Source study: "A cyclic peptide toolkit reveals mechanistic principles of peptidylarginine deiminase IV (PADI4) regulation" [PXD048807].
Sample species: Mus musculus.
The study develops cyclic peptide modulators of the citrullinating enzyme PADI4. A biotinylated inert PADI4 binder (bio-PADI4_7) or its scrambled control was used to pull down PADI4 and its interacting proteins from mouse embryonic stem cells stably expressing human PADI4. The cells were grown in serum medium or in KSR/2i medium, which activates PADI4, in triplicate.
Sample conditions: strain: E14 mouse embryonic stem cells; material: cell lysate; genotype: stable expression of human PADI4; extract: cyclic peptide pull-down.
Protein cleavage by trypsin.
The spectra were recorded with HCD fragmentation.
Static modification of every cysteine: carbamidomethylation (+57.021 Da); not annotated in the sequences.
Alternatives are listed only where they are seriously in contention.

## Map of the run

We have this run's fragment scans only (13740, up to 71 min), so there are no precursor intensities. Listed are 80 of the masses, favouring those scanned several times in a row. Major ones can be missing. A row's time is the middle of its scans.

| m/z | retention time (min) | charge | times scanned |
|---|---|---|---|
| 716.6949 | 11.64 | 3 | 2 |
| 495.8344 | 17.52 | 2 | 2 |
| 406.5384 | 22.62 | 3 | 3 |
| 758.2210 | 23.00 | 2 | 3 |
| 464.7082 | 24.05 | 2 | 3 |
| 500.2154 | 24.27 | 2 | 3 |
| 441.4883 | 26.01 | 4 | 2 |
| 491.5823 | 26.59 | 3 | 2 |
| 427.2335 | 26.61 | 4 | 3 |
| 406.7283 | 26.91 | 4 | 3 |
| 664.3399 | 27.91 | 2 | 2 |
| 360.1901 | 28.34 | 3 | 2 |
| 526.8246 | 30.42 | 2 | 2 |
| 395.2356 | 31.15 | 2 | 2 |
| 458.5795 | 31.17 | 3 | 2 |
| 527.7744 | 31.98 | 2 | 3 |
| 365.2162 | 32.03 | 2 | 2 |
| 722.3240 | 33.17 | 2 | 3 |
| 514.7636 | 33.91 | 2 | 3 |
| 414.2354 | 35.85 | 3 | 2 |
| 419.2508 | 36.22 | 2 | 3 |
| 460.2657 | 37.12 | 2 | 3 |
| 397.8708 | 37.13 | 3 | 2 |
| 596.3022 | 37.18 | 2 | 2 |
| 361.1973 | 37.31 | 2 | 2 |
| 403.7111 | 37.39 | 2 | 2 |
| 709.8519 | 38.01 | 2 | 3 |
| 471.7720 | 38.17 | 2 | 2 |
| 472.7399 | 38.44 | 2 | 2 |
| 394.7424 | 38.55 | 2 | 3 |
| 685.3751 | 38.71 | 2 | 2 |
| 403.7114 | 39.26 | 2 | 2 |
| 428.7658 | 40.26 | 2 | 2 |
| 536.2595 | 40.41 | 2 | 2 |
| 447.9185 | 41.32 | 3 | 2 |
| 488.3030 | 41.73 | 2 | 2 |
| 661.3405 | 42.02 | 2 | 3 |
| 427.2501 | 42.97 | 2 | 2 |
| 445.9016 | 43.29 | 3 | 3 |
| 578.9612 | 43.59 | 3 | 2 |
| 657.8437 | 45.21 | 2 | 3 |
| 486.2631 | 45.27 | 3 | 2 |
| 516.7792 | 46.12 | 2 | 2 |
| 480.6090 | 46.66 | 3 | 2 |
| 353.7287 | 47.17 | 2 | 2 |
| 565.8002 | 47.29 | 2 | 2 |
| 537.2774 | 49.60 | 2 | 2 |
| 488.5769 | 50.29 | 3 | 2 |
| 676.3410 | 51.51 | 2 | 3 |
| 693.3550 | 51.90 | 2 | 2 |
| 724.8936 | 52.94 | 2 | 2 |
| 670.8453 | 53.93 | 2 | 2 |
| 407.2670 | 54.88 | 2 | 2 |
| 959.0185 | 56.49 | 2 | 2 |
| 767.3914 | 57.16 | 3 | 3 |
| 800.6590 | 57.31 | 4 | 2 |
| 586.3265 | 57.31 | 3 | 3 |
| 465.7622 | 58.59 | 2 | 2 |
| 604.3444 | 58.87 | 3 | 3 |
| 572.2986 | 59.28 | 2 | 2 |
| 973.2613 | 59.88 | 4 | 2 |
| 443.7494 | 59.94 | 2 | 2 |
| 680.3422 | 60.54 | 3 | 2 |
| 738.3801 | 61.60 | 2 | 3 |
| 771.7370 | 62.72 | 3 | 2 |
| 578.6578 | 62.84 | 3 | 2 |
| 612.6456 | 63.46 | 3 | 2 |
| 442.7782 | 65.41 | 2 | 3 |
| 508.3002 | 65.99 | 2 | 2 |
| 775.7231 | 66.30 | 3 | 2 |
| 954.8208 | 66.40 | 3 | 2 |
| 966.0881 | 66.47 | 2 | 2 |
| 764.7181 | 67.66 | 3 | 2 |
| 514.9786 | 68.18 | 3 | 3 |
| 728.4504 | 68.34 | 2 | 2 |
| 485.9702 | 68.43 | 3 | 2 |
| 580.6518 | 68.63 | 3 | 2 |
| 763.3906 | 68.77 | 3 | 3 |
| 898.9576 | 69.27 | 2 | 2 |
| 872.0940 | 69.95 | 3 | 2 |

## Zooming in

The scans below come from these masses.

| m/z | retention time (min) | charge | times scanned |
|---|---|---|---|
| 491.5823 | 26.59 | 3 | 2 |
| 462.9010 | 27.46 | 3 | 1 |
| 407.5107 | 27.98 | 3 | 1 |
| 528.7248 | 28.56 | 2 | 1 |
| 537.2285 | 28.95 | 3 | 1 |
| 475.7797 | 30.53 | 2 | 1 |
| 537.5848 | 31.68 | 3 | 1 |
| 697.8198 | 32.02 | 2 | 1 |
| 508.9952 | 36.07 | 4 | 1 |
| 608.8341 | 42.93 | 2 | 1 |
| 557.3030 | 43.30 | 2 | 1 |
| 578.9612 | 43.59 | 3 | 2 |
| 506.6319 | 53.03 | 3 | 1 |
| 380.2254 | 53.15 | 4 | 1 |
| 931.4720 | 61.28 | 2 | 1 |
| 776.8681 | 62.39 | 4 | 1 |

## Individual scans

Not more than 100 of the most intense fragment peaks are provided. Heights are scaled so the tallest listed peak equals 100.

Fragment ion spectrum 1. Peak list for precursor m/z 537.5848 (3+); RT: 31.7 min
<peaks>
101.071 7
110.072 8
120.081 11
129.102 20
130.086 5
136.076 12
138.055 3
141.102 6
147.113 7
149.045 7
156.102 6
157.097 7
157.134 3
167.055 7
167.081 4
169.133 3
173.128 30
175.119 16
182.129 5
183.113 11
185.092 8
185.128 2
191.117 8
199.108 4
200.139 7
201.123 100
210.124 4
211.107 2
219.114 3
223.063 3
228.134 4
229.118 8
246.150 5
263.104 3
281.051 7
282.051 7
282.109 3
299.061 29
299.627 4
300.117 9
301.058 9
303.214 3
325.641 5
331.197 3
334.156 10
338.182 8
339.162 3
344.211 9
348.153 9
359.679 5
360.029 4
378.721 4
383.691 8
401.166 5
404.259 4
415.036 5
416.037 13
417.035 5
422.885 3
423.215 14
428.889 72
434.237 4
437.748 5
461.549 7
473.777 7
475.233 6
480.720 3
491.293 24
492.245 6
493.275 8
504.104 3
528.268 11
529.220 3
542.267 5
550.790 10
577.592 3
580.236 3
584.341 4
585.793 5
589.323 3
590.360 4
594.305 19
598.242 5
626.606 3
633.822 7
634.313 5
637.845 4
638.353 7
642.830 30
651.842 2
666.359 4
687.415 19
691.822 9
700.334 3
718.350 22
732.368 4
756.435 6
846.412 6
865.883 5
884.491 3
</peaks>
Rank 1: DIPSDTQS[Phospho]PVSTKR (99%)
Interpreted peaks: y1 = 175.119; y2 = 303.214; y3 = 404.259; y4 = 491.293; y4^2 = 246.150; y5 = 590.360; y6 = 687.415; y6^2 = 344.211; y9^2 = 542.267; y12^2 = 691.822; y12^3 = 461.549; b2 = 229.118; y7-H3PO4 = 756.435; y7-H3PO4^2 = 378.721; y8-H3PO4 = 884.491; y9-H3PO4^2 = 493.275; y10-H3PO4^2 = 550.790; y11-H3PO4^2 = 594.305; y12-H3PO4^2 = 642.830; b2-H2O = 211.107; a2 = 201.123; internal PSD-H2O = 282.109; internal PSD = 300.117; internal PSDT = 401.166; Imm-Q = 101.071

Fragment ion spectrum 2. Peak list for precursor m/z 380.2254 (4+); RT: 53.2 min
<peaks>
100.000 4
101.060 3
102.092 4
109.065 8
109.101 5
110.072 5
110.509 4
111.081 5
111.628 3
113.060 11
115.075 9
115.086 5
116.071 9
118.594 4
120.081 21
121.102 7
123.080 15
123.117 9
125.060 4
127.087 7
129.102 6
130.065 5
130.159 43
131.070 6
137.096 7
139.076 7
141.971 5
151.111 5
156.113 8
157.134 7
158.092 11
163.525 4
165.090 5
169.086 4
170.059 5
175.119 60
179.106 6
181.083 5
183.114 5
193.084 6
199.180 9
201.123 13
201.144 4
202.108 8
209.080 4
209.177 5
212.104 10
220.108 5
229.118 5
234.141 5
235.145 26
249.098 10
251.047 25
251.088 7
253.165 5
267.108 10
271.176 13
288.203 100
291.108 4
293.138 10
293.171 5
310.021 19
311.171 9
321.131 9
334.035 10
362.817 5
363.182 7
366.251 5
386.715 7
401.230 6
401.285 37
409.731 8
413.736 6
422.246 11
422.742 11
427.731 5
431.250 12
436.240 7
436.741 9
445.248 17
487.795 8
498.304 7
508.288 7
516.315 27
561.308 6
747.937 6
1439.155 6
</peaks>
Rank 1: EHKLPNVALDLLR (99%)
Interpreted peaks: y1 = 175.119; y2 = 288.203; y3 = 401.285; y3^2 = 201.144; y4 = 516.315; b2 = 267.108; b4 = 508.288; b7^2 = 409.731; b8^2 = 445.248; y1-NH3 = 158.092; y2-NH3 = 271.176; y4-H2O = 498.304; b2-H2O = 249.098; b8-H2O^2 = 436.240; b8-NH3^2 = 436.741; internal PNV = 311.171; Imm-H = 110.072

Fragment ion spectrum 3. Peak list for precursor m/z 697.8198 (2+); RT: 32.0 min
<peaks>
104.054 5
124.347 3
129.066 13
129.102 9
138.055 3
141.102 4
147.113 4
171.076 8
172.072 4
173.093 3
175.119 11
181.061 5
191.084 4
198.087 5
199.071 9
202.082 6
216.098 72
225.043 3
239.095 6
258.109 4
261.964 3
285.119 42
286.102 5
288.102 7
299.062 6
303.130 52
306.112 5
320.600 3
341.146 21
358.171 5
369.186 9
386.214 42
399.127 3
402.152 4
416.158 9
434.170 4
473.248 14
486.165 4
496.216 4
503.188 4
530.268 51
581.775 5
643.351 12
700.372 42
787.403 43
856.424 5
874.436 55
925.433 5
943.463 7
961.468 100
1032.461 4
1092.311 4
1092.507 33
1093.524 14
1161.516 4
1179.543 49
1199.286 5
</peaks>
Rank 1: TNSMSSSGLGSPNR (99%)
Interpreted peaks: y1 = 175.119; y3 = 386.214; y4 = 473.248; y5 = 530.268; y6 = 643.351; y7 = 700.372; y8 = 787.403; y9 = 874.436; y10 = 961.468; y11 = 1092.507; y12 = 1179.543; b2 = 216.098; b3 = 303.130; b4 = 434.170; y3-NH3 = 369.186; y9-H2O = 856.424; y10-H2O = 943.463; b2-H2O = 198.087; b2-NH3 = 199.071; b3-H2O = 285.119; b3-NH3 = 286.102; b4-H2O = 416.158; b5-H2O = 503.188; internal NS = 202.082; internal SMS-H2O = 288.102; internal SMS = 306.112; Imm-M = 104.054

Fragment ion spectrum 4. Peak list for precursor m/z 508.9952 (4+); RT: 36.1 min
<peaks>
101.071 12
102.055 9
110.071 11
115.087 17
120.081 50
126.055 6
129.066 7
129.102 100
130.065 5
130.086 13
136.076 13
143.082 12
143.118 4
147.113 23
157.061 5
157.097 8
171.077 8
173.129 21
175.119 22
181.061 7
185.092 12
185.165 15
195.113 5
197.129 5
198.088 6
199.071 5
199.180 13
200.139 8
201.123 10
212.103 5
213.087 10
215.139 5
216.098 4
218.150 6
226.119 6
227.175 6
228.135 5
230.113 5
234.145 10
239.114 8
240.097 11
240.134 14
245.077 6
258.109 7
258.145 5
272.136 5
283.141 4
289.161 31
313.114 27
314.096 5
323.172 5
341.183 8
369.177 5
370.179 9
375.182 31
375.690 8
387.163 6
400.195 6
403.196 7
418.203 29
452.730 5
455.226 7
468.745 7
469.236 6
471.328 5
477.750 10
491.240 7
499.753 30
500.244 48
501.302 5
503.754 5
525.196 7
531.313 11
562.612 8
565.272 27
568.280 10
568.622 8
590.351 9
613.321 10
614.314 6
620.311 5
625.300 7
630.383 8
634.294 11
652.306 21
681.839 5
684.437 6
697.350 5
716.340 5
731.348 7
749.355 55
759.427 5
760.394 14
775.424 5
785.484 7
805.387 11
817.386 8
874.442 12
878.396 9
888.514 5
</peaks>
Rank 1: QSDPDKNLEKEPSFENR (99%)
Interpreted peaks: y1 = 175.119; y2 = 289.161; y3 = 418.203; y4 = 565.272; y4^2 = 283.141; y5 = 652.306; y6 = 749.355; y6^2 = 375.182; y7 = 878.396; y8^2 = 503.754; y9^2 = 568.280; y11^2 = 681.839; y15^4 = 455.226; b2 = 216.098; y2-NH3 = 272.136; y3-H2O = 400.195; y5-H2O = 634.294; y6-H2O = 731.348; b2-H2O = 198.088; b2-NH3 = 199.071; b3-H2O = 313.114; b3-NH3 = 314.096; b5-H2O = 525.196; a1 = 101.071; internal PDK = 341.183; internal PDKNLE = 697.350; Imm-E = 102.055; Imm-F = 120.081

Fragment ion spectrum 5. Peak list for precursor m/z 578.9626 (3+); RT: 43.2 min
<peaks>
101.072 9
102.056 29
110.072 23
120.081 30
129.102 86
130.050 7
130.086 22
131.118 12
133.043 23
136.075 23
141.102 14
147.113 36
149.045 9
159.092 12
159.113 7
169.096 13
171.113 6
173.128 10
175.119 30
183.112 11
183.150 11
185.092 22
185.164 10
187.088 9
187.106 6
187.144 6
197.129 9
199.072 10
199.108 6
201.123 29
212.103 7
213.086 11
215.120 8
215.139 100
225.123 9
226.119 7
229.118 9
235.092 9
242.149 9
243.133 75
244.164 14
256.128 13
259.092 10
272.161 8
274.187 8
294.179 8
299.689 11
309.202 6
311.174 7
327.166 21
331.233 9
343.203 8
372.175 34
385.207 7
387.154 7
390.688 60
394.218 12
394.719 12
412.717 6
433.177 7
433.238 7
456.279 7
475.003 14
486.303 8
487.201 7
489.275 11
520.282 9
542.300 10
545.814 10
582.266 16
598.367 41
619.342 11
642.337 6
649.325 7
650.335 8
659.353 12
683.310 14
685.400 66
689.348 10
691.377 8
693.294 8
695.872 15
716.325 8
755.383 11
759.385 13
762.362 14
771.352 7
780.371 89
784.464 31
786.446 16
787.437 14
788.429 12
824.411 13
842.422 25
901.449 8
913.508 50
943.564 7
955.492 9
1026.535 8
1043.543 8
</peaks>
Rank 1: VKVEPSDSLPTCQFK (99%)
Interpreted peaks: y1 = 147.113; y2 = 294.179; y4 = 582.266; y5 = 683.310; y6 = 780.371; y6^2 = 390.688; b4 = 456.279; b7 = 755.383; b8 = 842.422; b9 = 955.492; y1-H2O = 129.102; y1-NH3 = 130.086; y6-H2O = 762.362; b8-H2O = 824.411; b8-H2O^2 = 412.717; Imm-Q = 101.072; Imm-E = 102.056; Imm-F = 120.081; Imm-C(cam) = 133.043

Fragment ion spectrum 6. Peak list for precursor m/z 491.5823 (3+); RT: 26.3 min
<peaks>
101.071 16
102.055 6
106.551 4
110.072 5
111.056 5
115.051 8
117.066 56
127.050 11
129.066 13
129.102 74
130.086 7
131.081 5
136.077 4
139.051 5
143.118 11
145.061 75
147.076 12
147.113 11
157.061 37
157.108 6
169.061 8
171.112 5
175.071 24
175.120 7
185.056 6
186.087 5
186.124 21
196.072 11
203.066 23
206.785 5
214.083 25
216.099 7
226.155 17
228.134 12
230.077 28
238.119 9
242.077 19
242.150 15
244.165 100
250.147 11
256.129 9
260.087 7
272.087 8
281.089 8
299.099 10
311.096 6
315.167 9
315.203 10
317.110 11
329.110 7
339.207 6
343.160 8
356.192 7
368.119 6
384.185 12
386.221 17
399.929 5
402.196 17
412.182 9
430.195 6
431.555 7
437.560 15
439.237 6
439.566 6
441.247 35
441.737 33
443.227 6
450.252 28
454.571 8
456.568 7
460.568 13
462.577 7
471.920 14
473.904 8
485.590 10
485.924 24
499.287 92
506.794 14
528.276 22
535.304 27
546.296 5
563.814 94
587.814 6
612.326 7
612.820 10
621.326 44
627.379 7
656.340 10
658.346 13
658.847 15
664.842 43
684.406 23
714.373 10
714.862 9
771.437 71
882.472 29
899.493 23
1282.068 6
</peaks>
Rank 1: GSSDGGLQSGKPSAPK (99%)
Interpreted peaks: y1 = 147.113; y2 = 244.165; y3 = 315.203; y5 = 499.287; y5^2 = 250.147; y6 = 627.379; y7 = 684.406; y8 = 771.437; y8^2 = 386.221; y9 = 899.493; y9^2 = 450.252; y10^2 = 506.794; y11^2 = 535.304; y12^2 = 563.814; y13^2 = 621.326; y14^2 = 664.842; b2 = 145.061; y1-H2O = 129.102; y1-NH3 = 130.086; y2-H2O = 226.155; y9-NH3 = 882.472; y9-H2O^2 = 441.247; y9-NH3^2 = 441.737; y13-H2O^2 = 612.326; y13-NH3^2 = 612.820; b2-H2O = 127.050; b3-H2O = 214.083; b4-H2O = 329.110; a2 = 117.066; internal GG = 115.051; internal GL-CO = 143.118; internal SS-CO = 147.076; internal SS-H2O = 157.061; internal GL = 171.112; internal SS = 175.071; internal SD-H2O = 185.056; internal GK = 186.124; internal SD = 203.066; internal QS = 216.099; internal GGL = 228.134; internal DGG = 230.077; internal PSA-H2O = 238.119; internal SDG-H2O = 242.077; internal LQ = 242.150; internal PSA = 256.129; internal SDG = 260.087; internal SDGG = 317.110; internal DGGL = 343.160; internal GGLQ = 356.192; Imm-Q = 101.071

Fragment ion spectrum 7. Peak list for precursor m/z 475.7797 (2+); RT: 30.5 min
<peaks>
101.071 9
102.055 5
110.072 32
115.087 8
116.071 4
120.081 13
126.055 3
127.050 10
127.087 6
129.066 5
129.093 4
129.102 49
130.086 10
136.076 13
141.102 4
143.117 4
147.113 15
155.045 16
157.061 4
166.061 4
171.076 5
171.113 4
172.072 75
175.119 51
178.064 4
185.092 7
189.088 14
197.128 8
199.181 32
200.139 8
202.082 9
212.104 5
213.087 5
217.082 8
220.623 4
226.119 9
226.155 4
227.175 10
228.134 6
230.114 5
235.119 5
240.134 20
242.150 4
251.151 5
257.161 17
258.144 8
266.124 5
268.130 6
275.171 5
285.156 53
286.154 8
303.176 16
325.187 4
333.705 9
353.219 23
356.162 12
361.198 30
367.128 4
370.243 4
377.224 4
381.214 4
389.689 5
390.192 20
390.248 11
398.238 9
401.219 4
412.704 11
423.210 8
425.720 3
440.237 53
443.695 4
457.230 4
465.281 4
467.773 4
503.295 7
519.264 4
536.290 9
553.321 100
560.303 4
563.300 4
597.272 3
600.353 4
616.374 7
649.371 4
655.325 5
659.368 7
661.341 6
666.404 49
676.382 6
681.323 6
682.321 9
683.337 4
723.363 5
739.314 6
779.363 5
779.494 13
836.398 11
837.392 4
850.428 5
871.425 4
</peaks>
Rank 1: GNLIIHQR (99%)
Interpreted peaks: y1 = 175.119; y2 = 303.176; y3 = 440.237; y4 = 553.321; y5 = 666.404; y5^2 = 333.705; y6 = 779.494; y6^2 = 390.248; b2 = 172.072; b3 = 285.156; b4 = 398.238; y2-NH3 = 286.154; y3-NH3 = 423.210; y4-NH3 = 536.290; b2-NH3 = 155.045; b3-NH3 = 268.130; b4-NH3 = 381.214; a3 = 257.161; a4 = 370.243; internal LI-CO = 199.181; internal NL-CO = 200.139; internal LI = 227.175; internal NL = 228.134; internal IH = 251.151; internal HQ = 266.124; Imm-Q = 101.071; Imm-H = 110.072

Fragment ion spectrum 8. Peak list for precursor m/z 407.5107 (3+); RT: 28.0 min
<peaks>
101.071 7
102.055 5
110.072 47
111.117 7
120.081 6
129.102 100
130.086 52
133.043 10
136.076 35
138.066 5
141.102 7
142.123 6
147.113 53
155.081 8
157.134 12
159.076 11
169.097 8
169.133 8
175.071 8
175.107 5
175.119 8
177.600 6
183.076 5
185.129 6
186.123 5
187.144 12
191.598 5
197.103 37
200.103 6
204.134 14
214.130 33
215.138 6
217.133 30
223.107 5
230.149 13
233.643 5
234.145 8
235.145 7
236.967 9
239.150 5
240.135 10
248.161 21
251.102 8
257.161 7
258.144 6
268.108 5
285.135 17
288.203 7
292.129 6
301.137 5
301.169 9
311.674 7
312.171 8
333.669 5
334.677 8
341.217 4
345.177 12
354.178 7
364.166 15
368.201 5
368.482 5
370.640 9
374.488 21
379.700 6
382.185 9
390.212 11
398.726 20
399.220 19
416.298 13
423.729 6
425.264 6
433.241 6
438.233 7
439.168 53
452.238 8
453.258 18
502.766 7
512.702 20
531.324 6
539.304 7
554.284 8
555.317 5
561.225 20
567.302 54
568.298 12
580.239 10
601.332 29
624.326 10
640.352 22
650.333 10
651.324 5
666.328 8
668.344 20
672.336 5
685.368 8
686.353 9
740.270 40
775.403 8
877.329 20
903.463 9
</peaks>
Rank 1: VPFHCSECGK (99%)
Interpreted peaks: y1 = 147.113; y2 = 204.134; y3 = 364.166; y5 = 580.239; y6 = 740.270; y6^2 = 370.640; y7 = 877.329; y7^2 = 439.168; y8^2 = 512.702; y9^2 = 561.225; y9^3 = 374.488; y1-H2O = 129.102; y1-NH3 = 130.086; y2-H2O = 186.123; a2 = 169.133; internal PFH = 382.185; Imm-E = 102.055; Imm-H = 110.072; Imm-F = 120.081; Imm-C(cam) = 133.043

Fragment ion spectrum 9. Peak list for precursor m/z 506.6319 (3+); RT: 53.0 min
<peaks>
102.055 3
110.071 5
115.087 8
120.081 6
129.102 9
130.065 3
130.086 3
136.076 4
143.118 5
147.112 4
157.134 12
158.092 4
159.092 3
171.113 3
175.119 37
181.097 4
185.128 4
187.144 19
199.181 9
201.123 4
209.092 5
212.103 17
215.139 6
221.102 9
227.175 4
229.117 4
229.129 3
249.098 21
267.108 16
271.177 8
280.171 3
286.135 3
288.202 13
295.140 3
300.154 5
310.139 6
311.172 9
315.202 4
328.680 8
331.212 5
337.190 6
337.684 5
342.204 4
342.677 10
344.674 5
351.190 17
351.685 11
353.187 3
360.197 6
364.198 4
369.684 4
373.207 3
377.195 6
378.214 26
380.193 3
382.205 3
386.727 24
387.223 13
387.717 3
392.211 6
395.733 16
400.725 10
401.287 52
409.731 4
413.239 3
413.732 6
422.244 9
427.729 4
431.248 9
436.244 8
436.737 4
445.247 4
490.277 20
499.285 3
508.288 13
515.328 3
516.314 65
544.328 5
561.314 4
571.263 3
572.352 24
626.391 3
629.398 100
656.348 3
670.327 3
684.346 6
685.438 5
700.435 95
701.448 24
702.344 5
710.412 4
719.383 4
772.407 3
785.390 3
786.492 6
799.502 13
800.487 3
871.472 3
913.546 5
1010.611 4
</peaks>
Same neutral mass as scan 2, at another charge and at about the same time. Shared peaks include that scan's b2, b4, b7^2, b8^2, y1, y2, y3 and y4.
Rank 1: EHKLPNVALDLLR (99%)
Interpreted peaks: y1 = 175.119; y2 = 288.202; y3 = 401.287; y4 = 516.314; y5 = 629.398; y5^2 = 315.202; y6 = 700.435; y7 = 799.502; y8 = 913.546; y11^2 = 626.391; b2 = 267.108; b4 = 508.288; b6 = 719.383; b6^2 = 360.197; b7^2 = 409.731; b8^2 = 445.247; y1-NH3 = 158.092; y2-NH3 = 271.177; y4-NH3 = 499.285; y6-NH3^2 = 342.204; b2-H2O = 249.098; b3-H2O = 377.195; b4-H2O = 490.277; b6-H2O^2 = 351.190; b6-NH3^2 = 351.685; b7-H2O^2 = 400.725; b8-H2O = 871.472; b8-H2O^2 = 436.244; b8-NH3^2 = 436.737; a1 = 102.055; internal VA-CO = 143.118; internal AL-CO = 157.134; internal VA = 171.113; internal AL = 185.128; internal LL-CO = 199.181; internal LD-CO = 201.123; internal PN = 212.103; internal LL = 227.175; internal LD = 229.117; internal ALD = 300.154; internal PNV = 311.172; internal PNVA = 382.205; internal ALDL = 413.239; Imm-H = 110.071

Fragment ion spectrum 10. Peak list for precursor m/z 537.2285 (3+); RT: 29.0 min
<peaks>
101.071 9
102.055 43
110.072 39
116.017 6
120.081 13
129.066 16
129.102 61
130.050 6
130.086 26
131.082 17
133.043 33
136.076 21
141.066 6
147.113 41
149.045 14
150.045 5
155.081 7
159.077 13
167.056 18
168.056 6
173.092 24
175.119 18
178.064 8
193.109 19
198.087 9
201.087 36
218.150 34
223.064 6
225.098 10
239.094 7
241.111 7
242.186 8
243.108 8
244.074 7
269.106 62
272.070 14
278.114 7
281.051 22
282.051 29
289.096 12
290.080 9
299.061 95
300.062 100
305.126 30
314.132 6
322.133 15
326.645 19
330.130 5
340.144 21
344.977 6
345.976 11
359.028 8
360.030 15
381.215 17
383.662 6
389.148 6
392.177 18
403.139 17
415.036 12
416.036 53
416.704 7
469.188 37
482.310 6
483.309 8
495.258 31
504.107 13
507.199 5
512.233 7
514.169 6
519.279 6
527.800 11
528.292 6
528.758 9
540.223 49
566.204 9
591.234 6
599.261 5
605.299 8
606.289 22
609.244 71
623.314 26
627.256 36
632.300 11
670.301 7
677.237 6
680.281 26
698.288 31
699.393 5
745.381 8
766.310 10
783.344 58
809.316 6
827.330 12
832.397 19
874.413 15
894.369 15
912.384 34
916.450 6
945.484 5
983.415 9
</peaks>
Rank 1: HMAEASAECQNYAK (99%)
Interpreted peaks: y1 = 147.113; y2 = 218.150; y3 = 381.215; y4 = 495.258; y5 = 623.314; y6 = 783.344; y6^2 = 392.177; y7 = 912.384; y8 = 983.415; b2 = 269.106; b3 = 340.144; b4 = 469.188; b5 = 540.223; b6 = 627.256; b6^2 = 314.132; b7 = 698.288; b8 = 827.330; y1-H2O = 129.102; y1-NH3 = 130.086; y5-NH3 = 606.289; y6-NH3 = 766.310; y6-NH3^2 = 383.662; y7-H2O = 894.369; b3-H2O = 322.133; b6-H2O = 609.244; b6-H2O^2 = 305.126; b7-H2O = 680.281; b8-H2O = 809.316; a2 = 241.111; a6 = 599.261; a7 = 670.301; internal AS-CO = 131.082; internal AS-H2O = 141.066; internal AS = 159.077; internal AE-CO = 173.092; internal AE = 201.087; internal QN = 243.108; internal EC-H2O = 272.070; internal NY = 278.114; internal CQ = 289.096; internal EC = 290.080; internal CQN = 403.139; internal CQNY = 566.204; Imm-Q = 101.071; Imm-E = 102.055; Imm-H = 110.072; Imm-C(cam) = 133.043; Imm-Y = 136.076

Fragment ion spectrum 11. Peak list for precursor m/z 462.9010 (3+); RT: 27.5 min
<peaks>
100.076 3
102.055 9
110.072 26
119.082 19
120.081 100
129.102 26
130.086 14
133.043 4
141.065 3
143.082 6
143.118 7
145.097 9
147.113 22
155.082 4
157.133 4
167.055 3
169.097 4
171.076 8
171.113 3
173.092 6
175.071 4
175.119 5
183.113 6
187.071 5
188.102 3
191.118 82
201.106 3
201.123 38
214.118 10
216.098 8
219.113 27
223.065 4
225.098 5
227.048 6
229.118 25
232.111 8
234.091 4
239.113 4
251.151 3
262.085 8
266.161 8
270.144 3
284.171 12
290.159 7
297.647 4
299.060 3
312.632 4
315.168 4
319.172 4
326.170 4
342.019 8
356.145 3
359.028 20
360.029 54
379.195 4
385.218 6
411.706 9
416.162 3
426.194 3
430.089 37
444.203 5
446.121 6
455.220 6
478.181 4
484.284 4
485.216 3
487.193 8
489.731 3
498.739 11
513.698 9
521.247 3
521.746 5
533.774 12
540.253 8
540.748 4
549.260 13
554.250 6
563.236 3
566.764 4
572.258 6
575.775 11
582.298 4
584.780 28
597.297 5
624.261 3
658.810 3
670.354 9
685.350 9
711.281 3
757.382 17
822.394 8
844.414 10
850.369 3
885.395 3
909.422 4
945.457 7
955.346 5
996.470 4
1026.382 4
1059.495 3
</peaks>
Rank 1: VEVNTSSGEVTHK (99%)
Interpreted peaks: y1 = 147.113; y2 = 284.171; y3 = 385.218; y4 = 484.284; y6 = 670.354; y7 = 757.382; y7^2 = 379.195; y8 = 844.414; y9 = 945.457; y10 = 1059.495; b2 = 229.118; y1-H2O = 129.102; y1-NH3 = 130.086; y2-H2O = 266.161; y10-H2O^2 = 521.247; y10-NH3^2 = 521.746; b9-H2O = 885.395; a2 = 201.123; internal VNT = 315.168; Imm-E = 102.055; Imm-H = 110.072

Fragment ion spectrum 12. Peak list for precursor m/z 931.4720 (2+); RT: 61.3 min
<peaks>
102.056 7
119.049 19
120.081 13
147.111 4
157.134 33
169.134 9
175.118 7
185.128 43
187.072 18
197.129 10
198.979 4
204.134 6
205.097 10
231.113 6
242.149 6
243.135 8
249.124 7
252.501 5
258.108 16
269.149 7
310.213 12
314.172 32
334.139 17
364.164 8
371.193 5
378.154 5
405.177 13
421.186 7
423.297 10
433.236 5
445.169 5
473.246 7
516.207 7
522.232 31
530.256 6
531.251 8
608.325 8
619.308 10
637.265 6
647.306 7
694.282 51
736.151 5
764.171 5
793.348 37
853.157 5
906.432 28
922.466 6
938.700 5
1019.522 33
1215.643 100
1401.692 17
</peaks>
Rank 1: ALEFGEPVLLVGDTGCGK (99%)
Interpreted peaks: y1 = 147.111; y2 = 204.134; y3 = 364.164; y4 = 421.186; y5 = 522.232; y6 = 637.265; y7 = 694.282; y8 = 793.348; y9 = 906.432; y10 = 1019.522; y12 = 1215.643; y12^2 = 608.325; y14 = 1401.692; b2 = 185.128; b3 = 314.172; b6 = 647.306; a2 = 157.134; a6 = 619.308; prec-H2O^2 = 922.466; internal PV-CO = 169.134; internal GE = 187.072; internal PV = 197.129; internal FG = 205.097; internal LE = 243.135; internal PVL = 310.213; internal EFG = 334.139; internal PVLL = 423.297; Imm-E = 102.056; Imm-F = 120.081

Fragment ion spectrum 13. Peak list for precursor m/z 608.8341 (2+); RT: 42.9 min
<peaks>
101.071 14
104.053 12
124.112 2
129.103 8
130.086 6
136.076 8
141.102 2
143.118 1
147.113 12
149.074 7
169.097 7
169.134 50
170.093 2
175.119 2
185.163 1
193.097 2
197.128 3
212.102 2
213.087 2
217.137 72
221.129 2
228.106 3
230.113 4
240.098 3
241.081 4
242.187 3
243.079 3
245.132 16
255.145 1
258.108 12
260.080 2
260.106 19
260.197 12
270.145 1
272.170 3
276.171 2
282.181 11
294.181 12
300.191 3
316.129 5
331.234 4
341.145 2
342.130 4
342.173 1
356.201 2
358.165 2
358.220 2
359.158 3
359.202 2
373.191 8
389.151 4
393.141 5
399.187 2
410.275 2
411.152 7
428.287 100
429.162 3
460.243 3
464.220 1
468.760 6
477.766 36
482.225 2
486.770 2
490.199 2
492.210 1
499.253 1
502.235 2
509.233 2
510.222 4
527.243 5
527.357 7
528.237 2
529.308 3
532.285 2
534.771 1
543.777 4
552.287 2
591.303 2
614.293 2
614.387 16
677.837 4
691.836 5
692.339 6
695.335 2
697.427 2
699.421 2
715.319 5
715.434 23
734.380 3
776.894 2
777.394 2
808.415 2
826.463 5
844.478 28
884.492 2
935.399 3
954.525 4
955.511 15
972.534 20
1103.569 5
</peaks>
Rank 1: IMQETSVPALK (99%)
Interpreted peaks: y1 = 147.113; y2 = 260.197; y3 = 331.234; y4 = 428.287; y5 = 527.357; y6 = 614.387; y7 = 715.434; y7^2 = 358.220; y8 = 844.478; y9 = 972.534; y9^2 = 486.770; y10 = 1103.569; y10^2 = 552.287; b2 = 245.132; b3 = 373.191; b4 = 502.235; y1-H2O = 129.103; y1-NH3 = 130.086; y2-H2O = 242.187; y4-H2O = 410.275; y7-H2O = 697.427; y8-H2O = 826.463; y9-H2O = 954.525; y9-NH3 = 955.511; y9-H2O^2 = 477.766; y10-NH3^2 = 543.777; a2 = 217.137; internal PA-CO = 141.102; internal PA = 169.097; internal VP-CO = 169.134; internal VP = 197.128; internal QE-CO = 230.113; internal QE-H2O = 240.098; internal QE = 258.108; internal MQ = 260.106; internal PAL = 282.181; internal QET-H2O = 341.145; internal QET = 359.158; internal MQE = 389.151; internal MQET = 490.199; Imm-Q = 101.071; Imm-M = 104.053

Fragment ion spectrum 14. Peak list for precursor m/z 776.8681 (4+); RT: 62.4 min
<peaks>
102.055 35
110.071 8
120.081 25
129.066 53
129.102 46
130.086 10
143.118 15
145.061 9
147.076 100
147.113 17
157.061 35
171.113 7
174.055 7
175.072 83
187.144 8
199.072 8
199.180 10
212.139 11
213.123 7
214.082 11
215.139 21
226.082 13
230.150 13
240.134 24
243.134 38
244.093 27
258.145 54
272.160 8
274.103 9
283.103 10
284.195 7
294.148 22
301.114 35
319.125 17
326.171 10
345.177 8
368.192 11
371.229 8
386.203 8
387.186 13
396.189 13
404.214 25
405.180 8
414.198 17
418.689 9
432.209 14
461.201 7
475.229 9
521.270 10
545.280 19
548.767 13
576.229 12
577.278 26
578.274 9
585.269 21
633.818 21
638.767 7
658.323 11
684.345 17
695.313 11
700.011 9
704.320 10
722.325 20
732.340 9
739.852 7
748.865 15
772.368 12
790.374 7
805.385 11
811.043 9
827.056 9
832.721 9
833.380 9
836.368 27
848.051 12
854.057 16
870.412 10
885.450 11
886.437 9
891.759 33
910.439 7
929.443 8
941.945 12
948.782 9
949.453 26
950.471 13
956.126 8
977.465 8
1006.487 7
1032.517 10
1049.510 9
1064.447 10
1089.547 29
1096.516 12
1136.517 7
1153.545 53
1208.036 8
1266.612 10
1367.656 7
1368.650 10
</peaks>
Rank 1: SSSGLLEW[Dioxidation]DSKSDALETLGFLNHYQM[Oxidation]K (85%)
Interpreted peaks: y1 = 147.113; y2 = 294.148; y4 = 585.269; y5 = 722.325; y6 = 836.368; y6^2 = 418.689; y7 = 949.453; y7^2 = 475.229; y8 = 1096.516; y8^2 = 548.767; y9 = 1153.545; y9^2 = 577.278; y10 = 1266.612; y10^2 = 633.818; y11 = 1367.656; y11^2 = 684.345; y12^2 = 748.865; y16^2 = 941.945; y18^2 = 1049.510; y18^3 = 700.011; y20^3 = 811.043; y21^3 = 854.057; y22^3 = 891.759; y23^3 = 929.443; y25^3 = 977.465; y26^3 = 1006.487; b2 = 175.072; b4 = 319.125; b5 = 432.209; y1-H2O = 129.102; y1-NH3 = 130.086; y2-CH4SO = 230.150; y3-NH3 = 405.180; y4-CH4SO = 521.270; y7-CH4SO = 885.450; y8-CH4SO = 1032.517; y9-CH4SO = 1089.547; y9-NH3 = 1136.517; y9-CH4SO^2 = 545.280; y12-H2O^2 = 739.852; b2-H2O = 157.061; b3-H2O = 244.093; b4-H2O = 301.114; b5-H2O = 414.198; a2 = 147.076; a5 = 404.214; prec-H2O^4 = 772.368; internal GL-CO = 143.118; internal SG = 145.061; internal GL = 171.113; internal TL-CO = 187.144; internal TL = 215.139; internal SGL-H2O = 240.134; internal LE = 243.134; internal SGL = 258.145; internal TLG = 272.160; internal SDA = 274.103; internal GLL = 284.195; internal SSGL = 345.177; internal SGLL = 371.229; internal SDAL = 387.186; internal LEW[Dioxidation] = 461.201; internal LEW[Dioxidation]D = 576.229; Imm-E = 102.055; Imm-H = 110.071; Imm-F = 120.081; y11 M+1 = 1368.650

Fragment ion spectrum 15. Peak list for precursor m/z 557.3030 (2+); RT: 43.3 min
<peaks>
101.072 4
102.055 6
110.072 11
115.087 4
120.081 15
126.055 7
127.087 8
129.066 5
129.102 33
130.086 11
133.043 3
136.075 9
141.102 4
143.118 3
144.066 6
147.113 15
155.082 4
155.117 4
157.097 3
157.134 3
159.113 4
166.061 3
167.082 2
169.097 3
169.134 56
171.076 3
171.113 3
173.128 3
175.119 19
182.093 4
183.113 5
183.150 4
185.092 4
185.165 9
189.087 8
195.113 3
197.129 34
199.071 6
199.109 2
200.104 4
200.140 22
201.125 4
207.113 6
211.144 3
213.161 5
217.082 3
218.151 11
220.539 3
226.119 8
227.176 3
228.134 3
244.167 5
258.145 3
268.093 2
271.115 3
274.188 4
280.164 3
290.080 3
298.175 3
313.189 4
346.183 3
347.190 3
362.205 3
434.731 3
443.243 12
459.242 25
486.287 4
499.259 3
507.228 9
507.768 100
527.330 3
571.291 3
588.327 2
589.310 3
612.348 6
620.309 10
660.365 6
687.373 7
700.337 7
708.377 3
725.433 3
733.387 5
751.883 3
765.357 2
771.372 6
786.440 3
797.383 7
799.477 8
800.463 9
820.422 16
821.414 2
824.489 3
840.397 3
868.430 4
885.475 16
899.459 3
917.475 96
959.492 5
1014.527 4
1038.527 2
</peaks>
Rank 1: VPPSLLCEAK (99%)
Interpreted peaks: y1 = 147.113; y2 = 218.151; y3 = 347.190; y4 = 507.228; y5 = 620.309; y6 = 733.387; y7 = 820.422; y8 = 917.475; y8^2 = 459.242; y9 = 1014.527; y9^2 = 507.768; b2 = 197.129; y1-H2O = 129.102; y1-NH3 = 130.086; y2-H2O = 200.140; y2-NH3 = 201.125; y8-H2O = 899.459; y9-NH3^2 = 499.259; a2 = 169.134; internal PS-CO = 157.097; internal PS-H2O = 167.082; internal PS = 185.092; internal PP = 195.113; internal LL = 227.176; internal PSL-H2O = 280.164; internal CE = 290.080; internal PSL = 298.175; internal PSLLC = 571.291; internal PSLLCE = 700.337; Imm-E = 102.055; Imm-C(cam) = 133.043

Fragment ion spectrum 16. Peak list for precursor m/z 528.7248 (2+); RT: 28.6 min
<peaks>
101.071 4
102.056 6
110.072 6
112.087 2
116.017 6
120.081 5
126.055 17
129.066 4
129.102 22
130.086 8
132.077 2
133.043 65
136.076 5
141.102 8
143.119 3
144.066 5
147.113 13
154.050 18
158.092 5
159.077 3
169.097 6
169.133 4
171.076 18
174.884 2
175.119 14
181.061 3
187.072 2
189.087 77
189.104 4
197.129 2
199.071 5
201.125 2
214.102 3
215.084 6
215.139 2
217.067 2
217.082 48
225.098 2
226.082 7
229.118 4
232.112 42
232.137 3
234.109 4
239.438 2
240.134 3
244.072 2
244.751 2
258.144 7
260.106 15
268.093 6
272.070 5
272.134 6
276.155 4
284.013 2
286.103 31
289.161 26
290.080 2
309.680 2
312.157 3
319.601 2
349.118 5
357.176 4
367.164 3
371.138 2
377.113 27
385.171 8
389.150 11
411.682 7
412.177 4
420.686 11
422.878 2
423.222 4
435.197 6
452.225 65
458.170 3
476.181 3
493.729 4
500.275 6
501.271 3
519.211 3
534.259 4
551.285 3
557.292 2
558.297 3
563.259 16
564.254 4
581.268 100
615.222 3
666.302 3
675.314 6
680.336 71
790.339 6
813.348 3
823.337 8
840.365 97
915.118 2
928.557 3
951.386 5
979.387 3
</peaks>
Rank 1: SECVEYGGR (99%)
Interpreted peaks: y1 = 175.119; y3 = 289.161; y4 = 452.225; y5 = 581.268; y6 = 680.336; y7 = 840.365; y7^2 = 420.686; b2 = 217.082; b3 = 377.113; b4 = 476.181; y1-NH3 = 158.092; y3-NH3 = 272.134; y4-NH3 = 435.197; y5-H2O = 563.259; y7-NH3 = 823.337; y7-H2O^2 = 411.682; y7-NH3^2 = 412.177; b2-H2O = 199.071; b4-H2O = 458.170; a2 = 189.087; a3 = 349.118; internal VE-CO = 201.125; internal VE = 229.118; internal CV-CO = 232.112; internal CV = 260.106; internal EC-H2O = 272.070; internal EC = 290.080; internal ECV-H2O = 371.138; internal ECV = 389.150; Imm-E = 102.056; Imm-R-NH3 = 112.087; Imm-C(cam) = 133.043; Imm-Y = 136.076

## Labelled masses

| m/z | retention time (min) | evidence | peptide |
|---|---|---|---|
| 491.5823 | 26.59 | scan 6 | GSSDGGLQSGKPSAPK |
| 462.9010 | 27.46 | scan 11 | VEVNTSSGEVTHK |
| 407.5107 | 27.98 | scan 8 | VPFHCSECGK |
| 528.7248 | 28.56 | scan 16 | SECVEYGGR |
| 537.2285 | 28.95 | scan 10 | HMAEASAECQNYAK |
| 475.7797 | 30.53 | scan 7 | GNLIIHQR |
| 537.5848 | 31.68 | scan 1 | DIPSDTQS[Phospho]PVSTKR |
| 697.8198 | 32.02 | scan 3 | TNSMSSSGLGSPNR |
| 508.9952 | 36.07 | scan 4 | QSDPDKNLEKEPSFENR |
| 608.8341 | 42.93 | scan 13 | IMQETSVPALK |
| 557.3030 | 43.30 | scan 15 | VPPSLLCEAK |
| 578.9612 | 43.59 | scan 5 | VKVEPSDSLPTCQFK |
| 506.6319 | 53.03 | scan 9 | EHKLPNVALDLLR |
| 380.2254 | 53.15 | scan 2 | EHKLPNVALDLLR |
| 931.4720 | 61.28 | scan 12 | ALEFGEPVLLVGDTGCGK |
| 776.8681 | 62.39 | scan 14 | SSSGLLEW[Dioxidation]DSKSDALETLGFLNHYQM[Oxidation]K |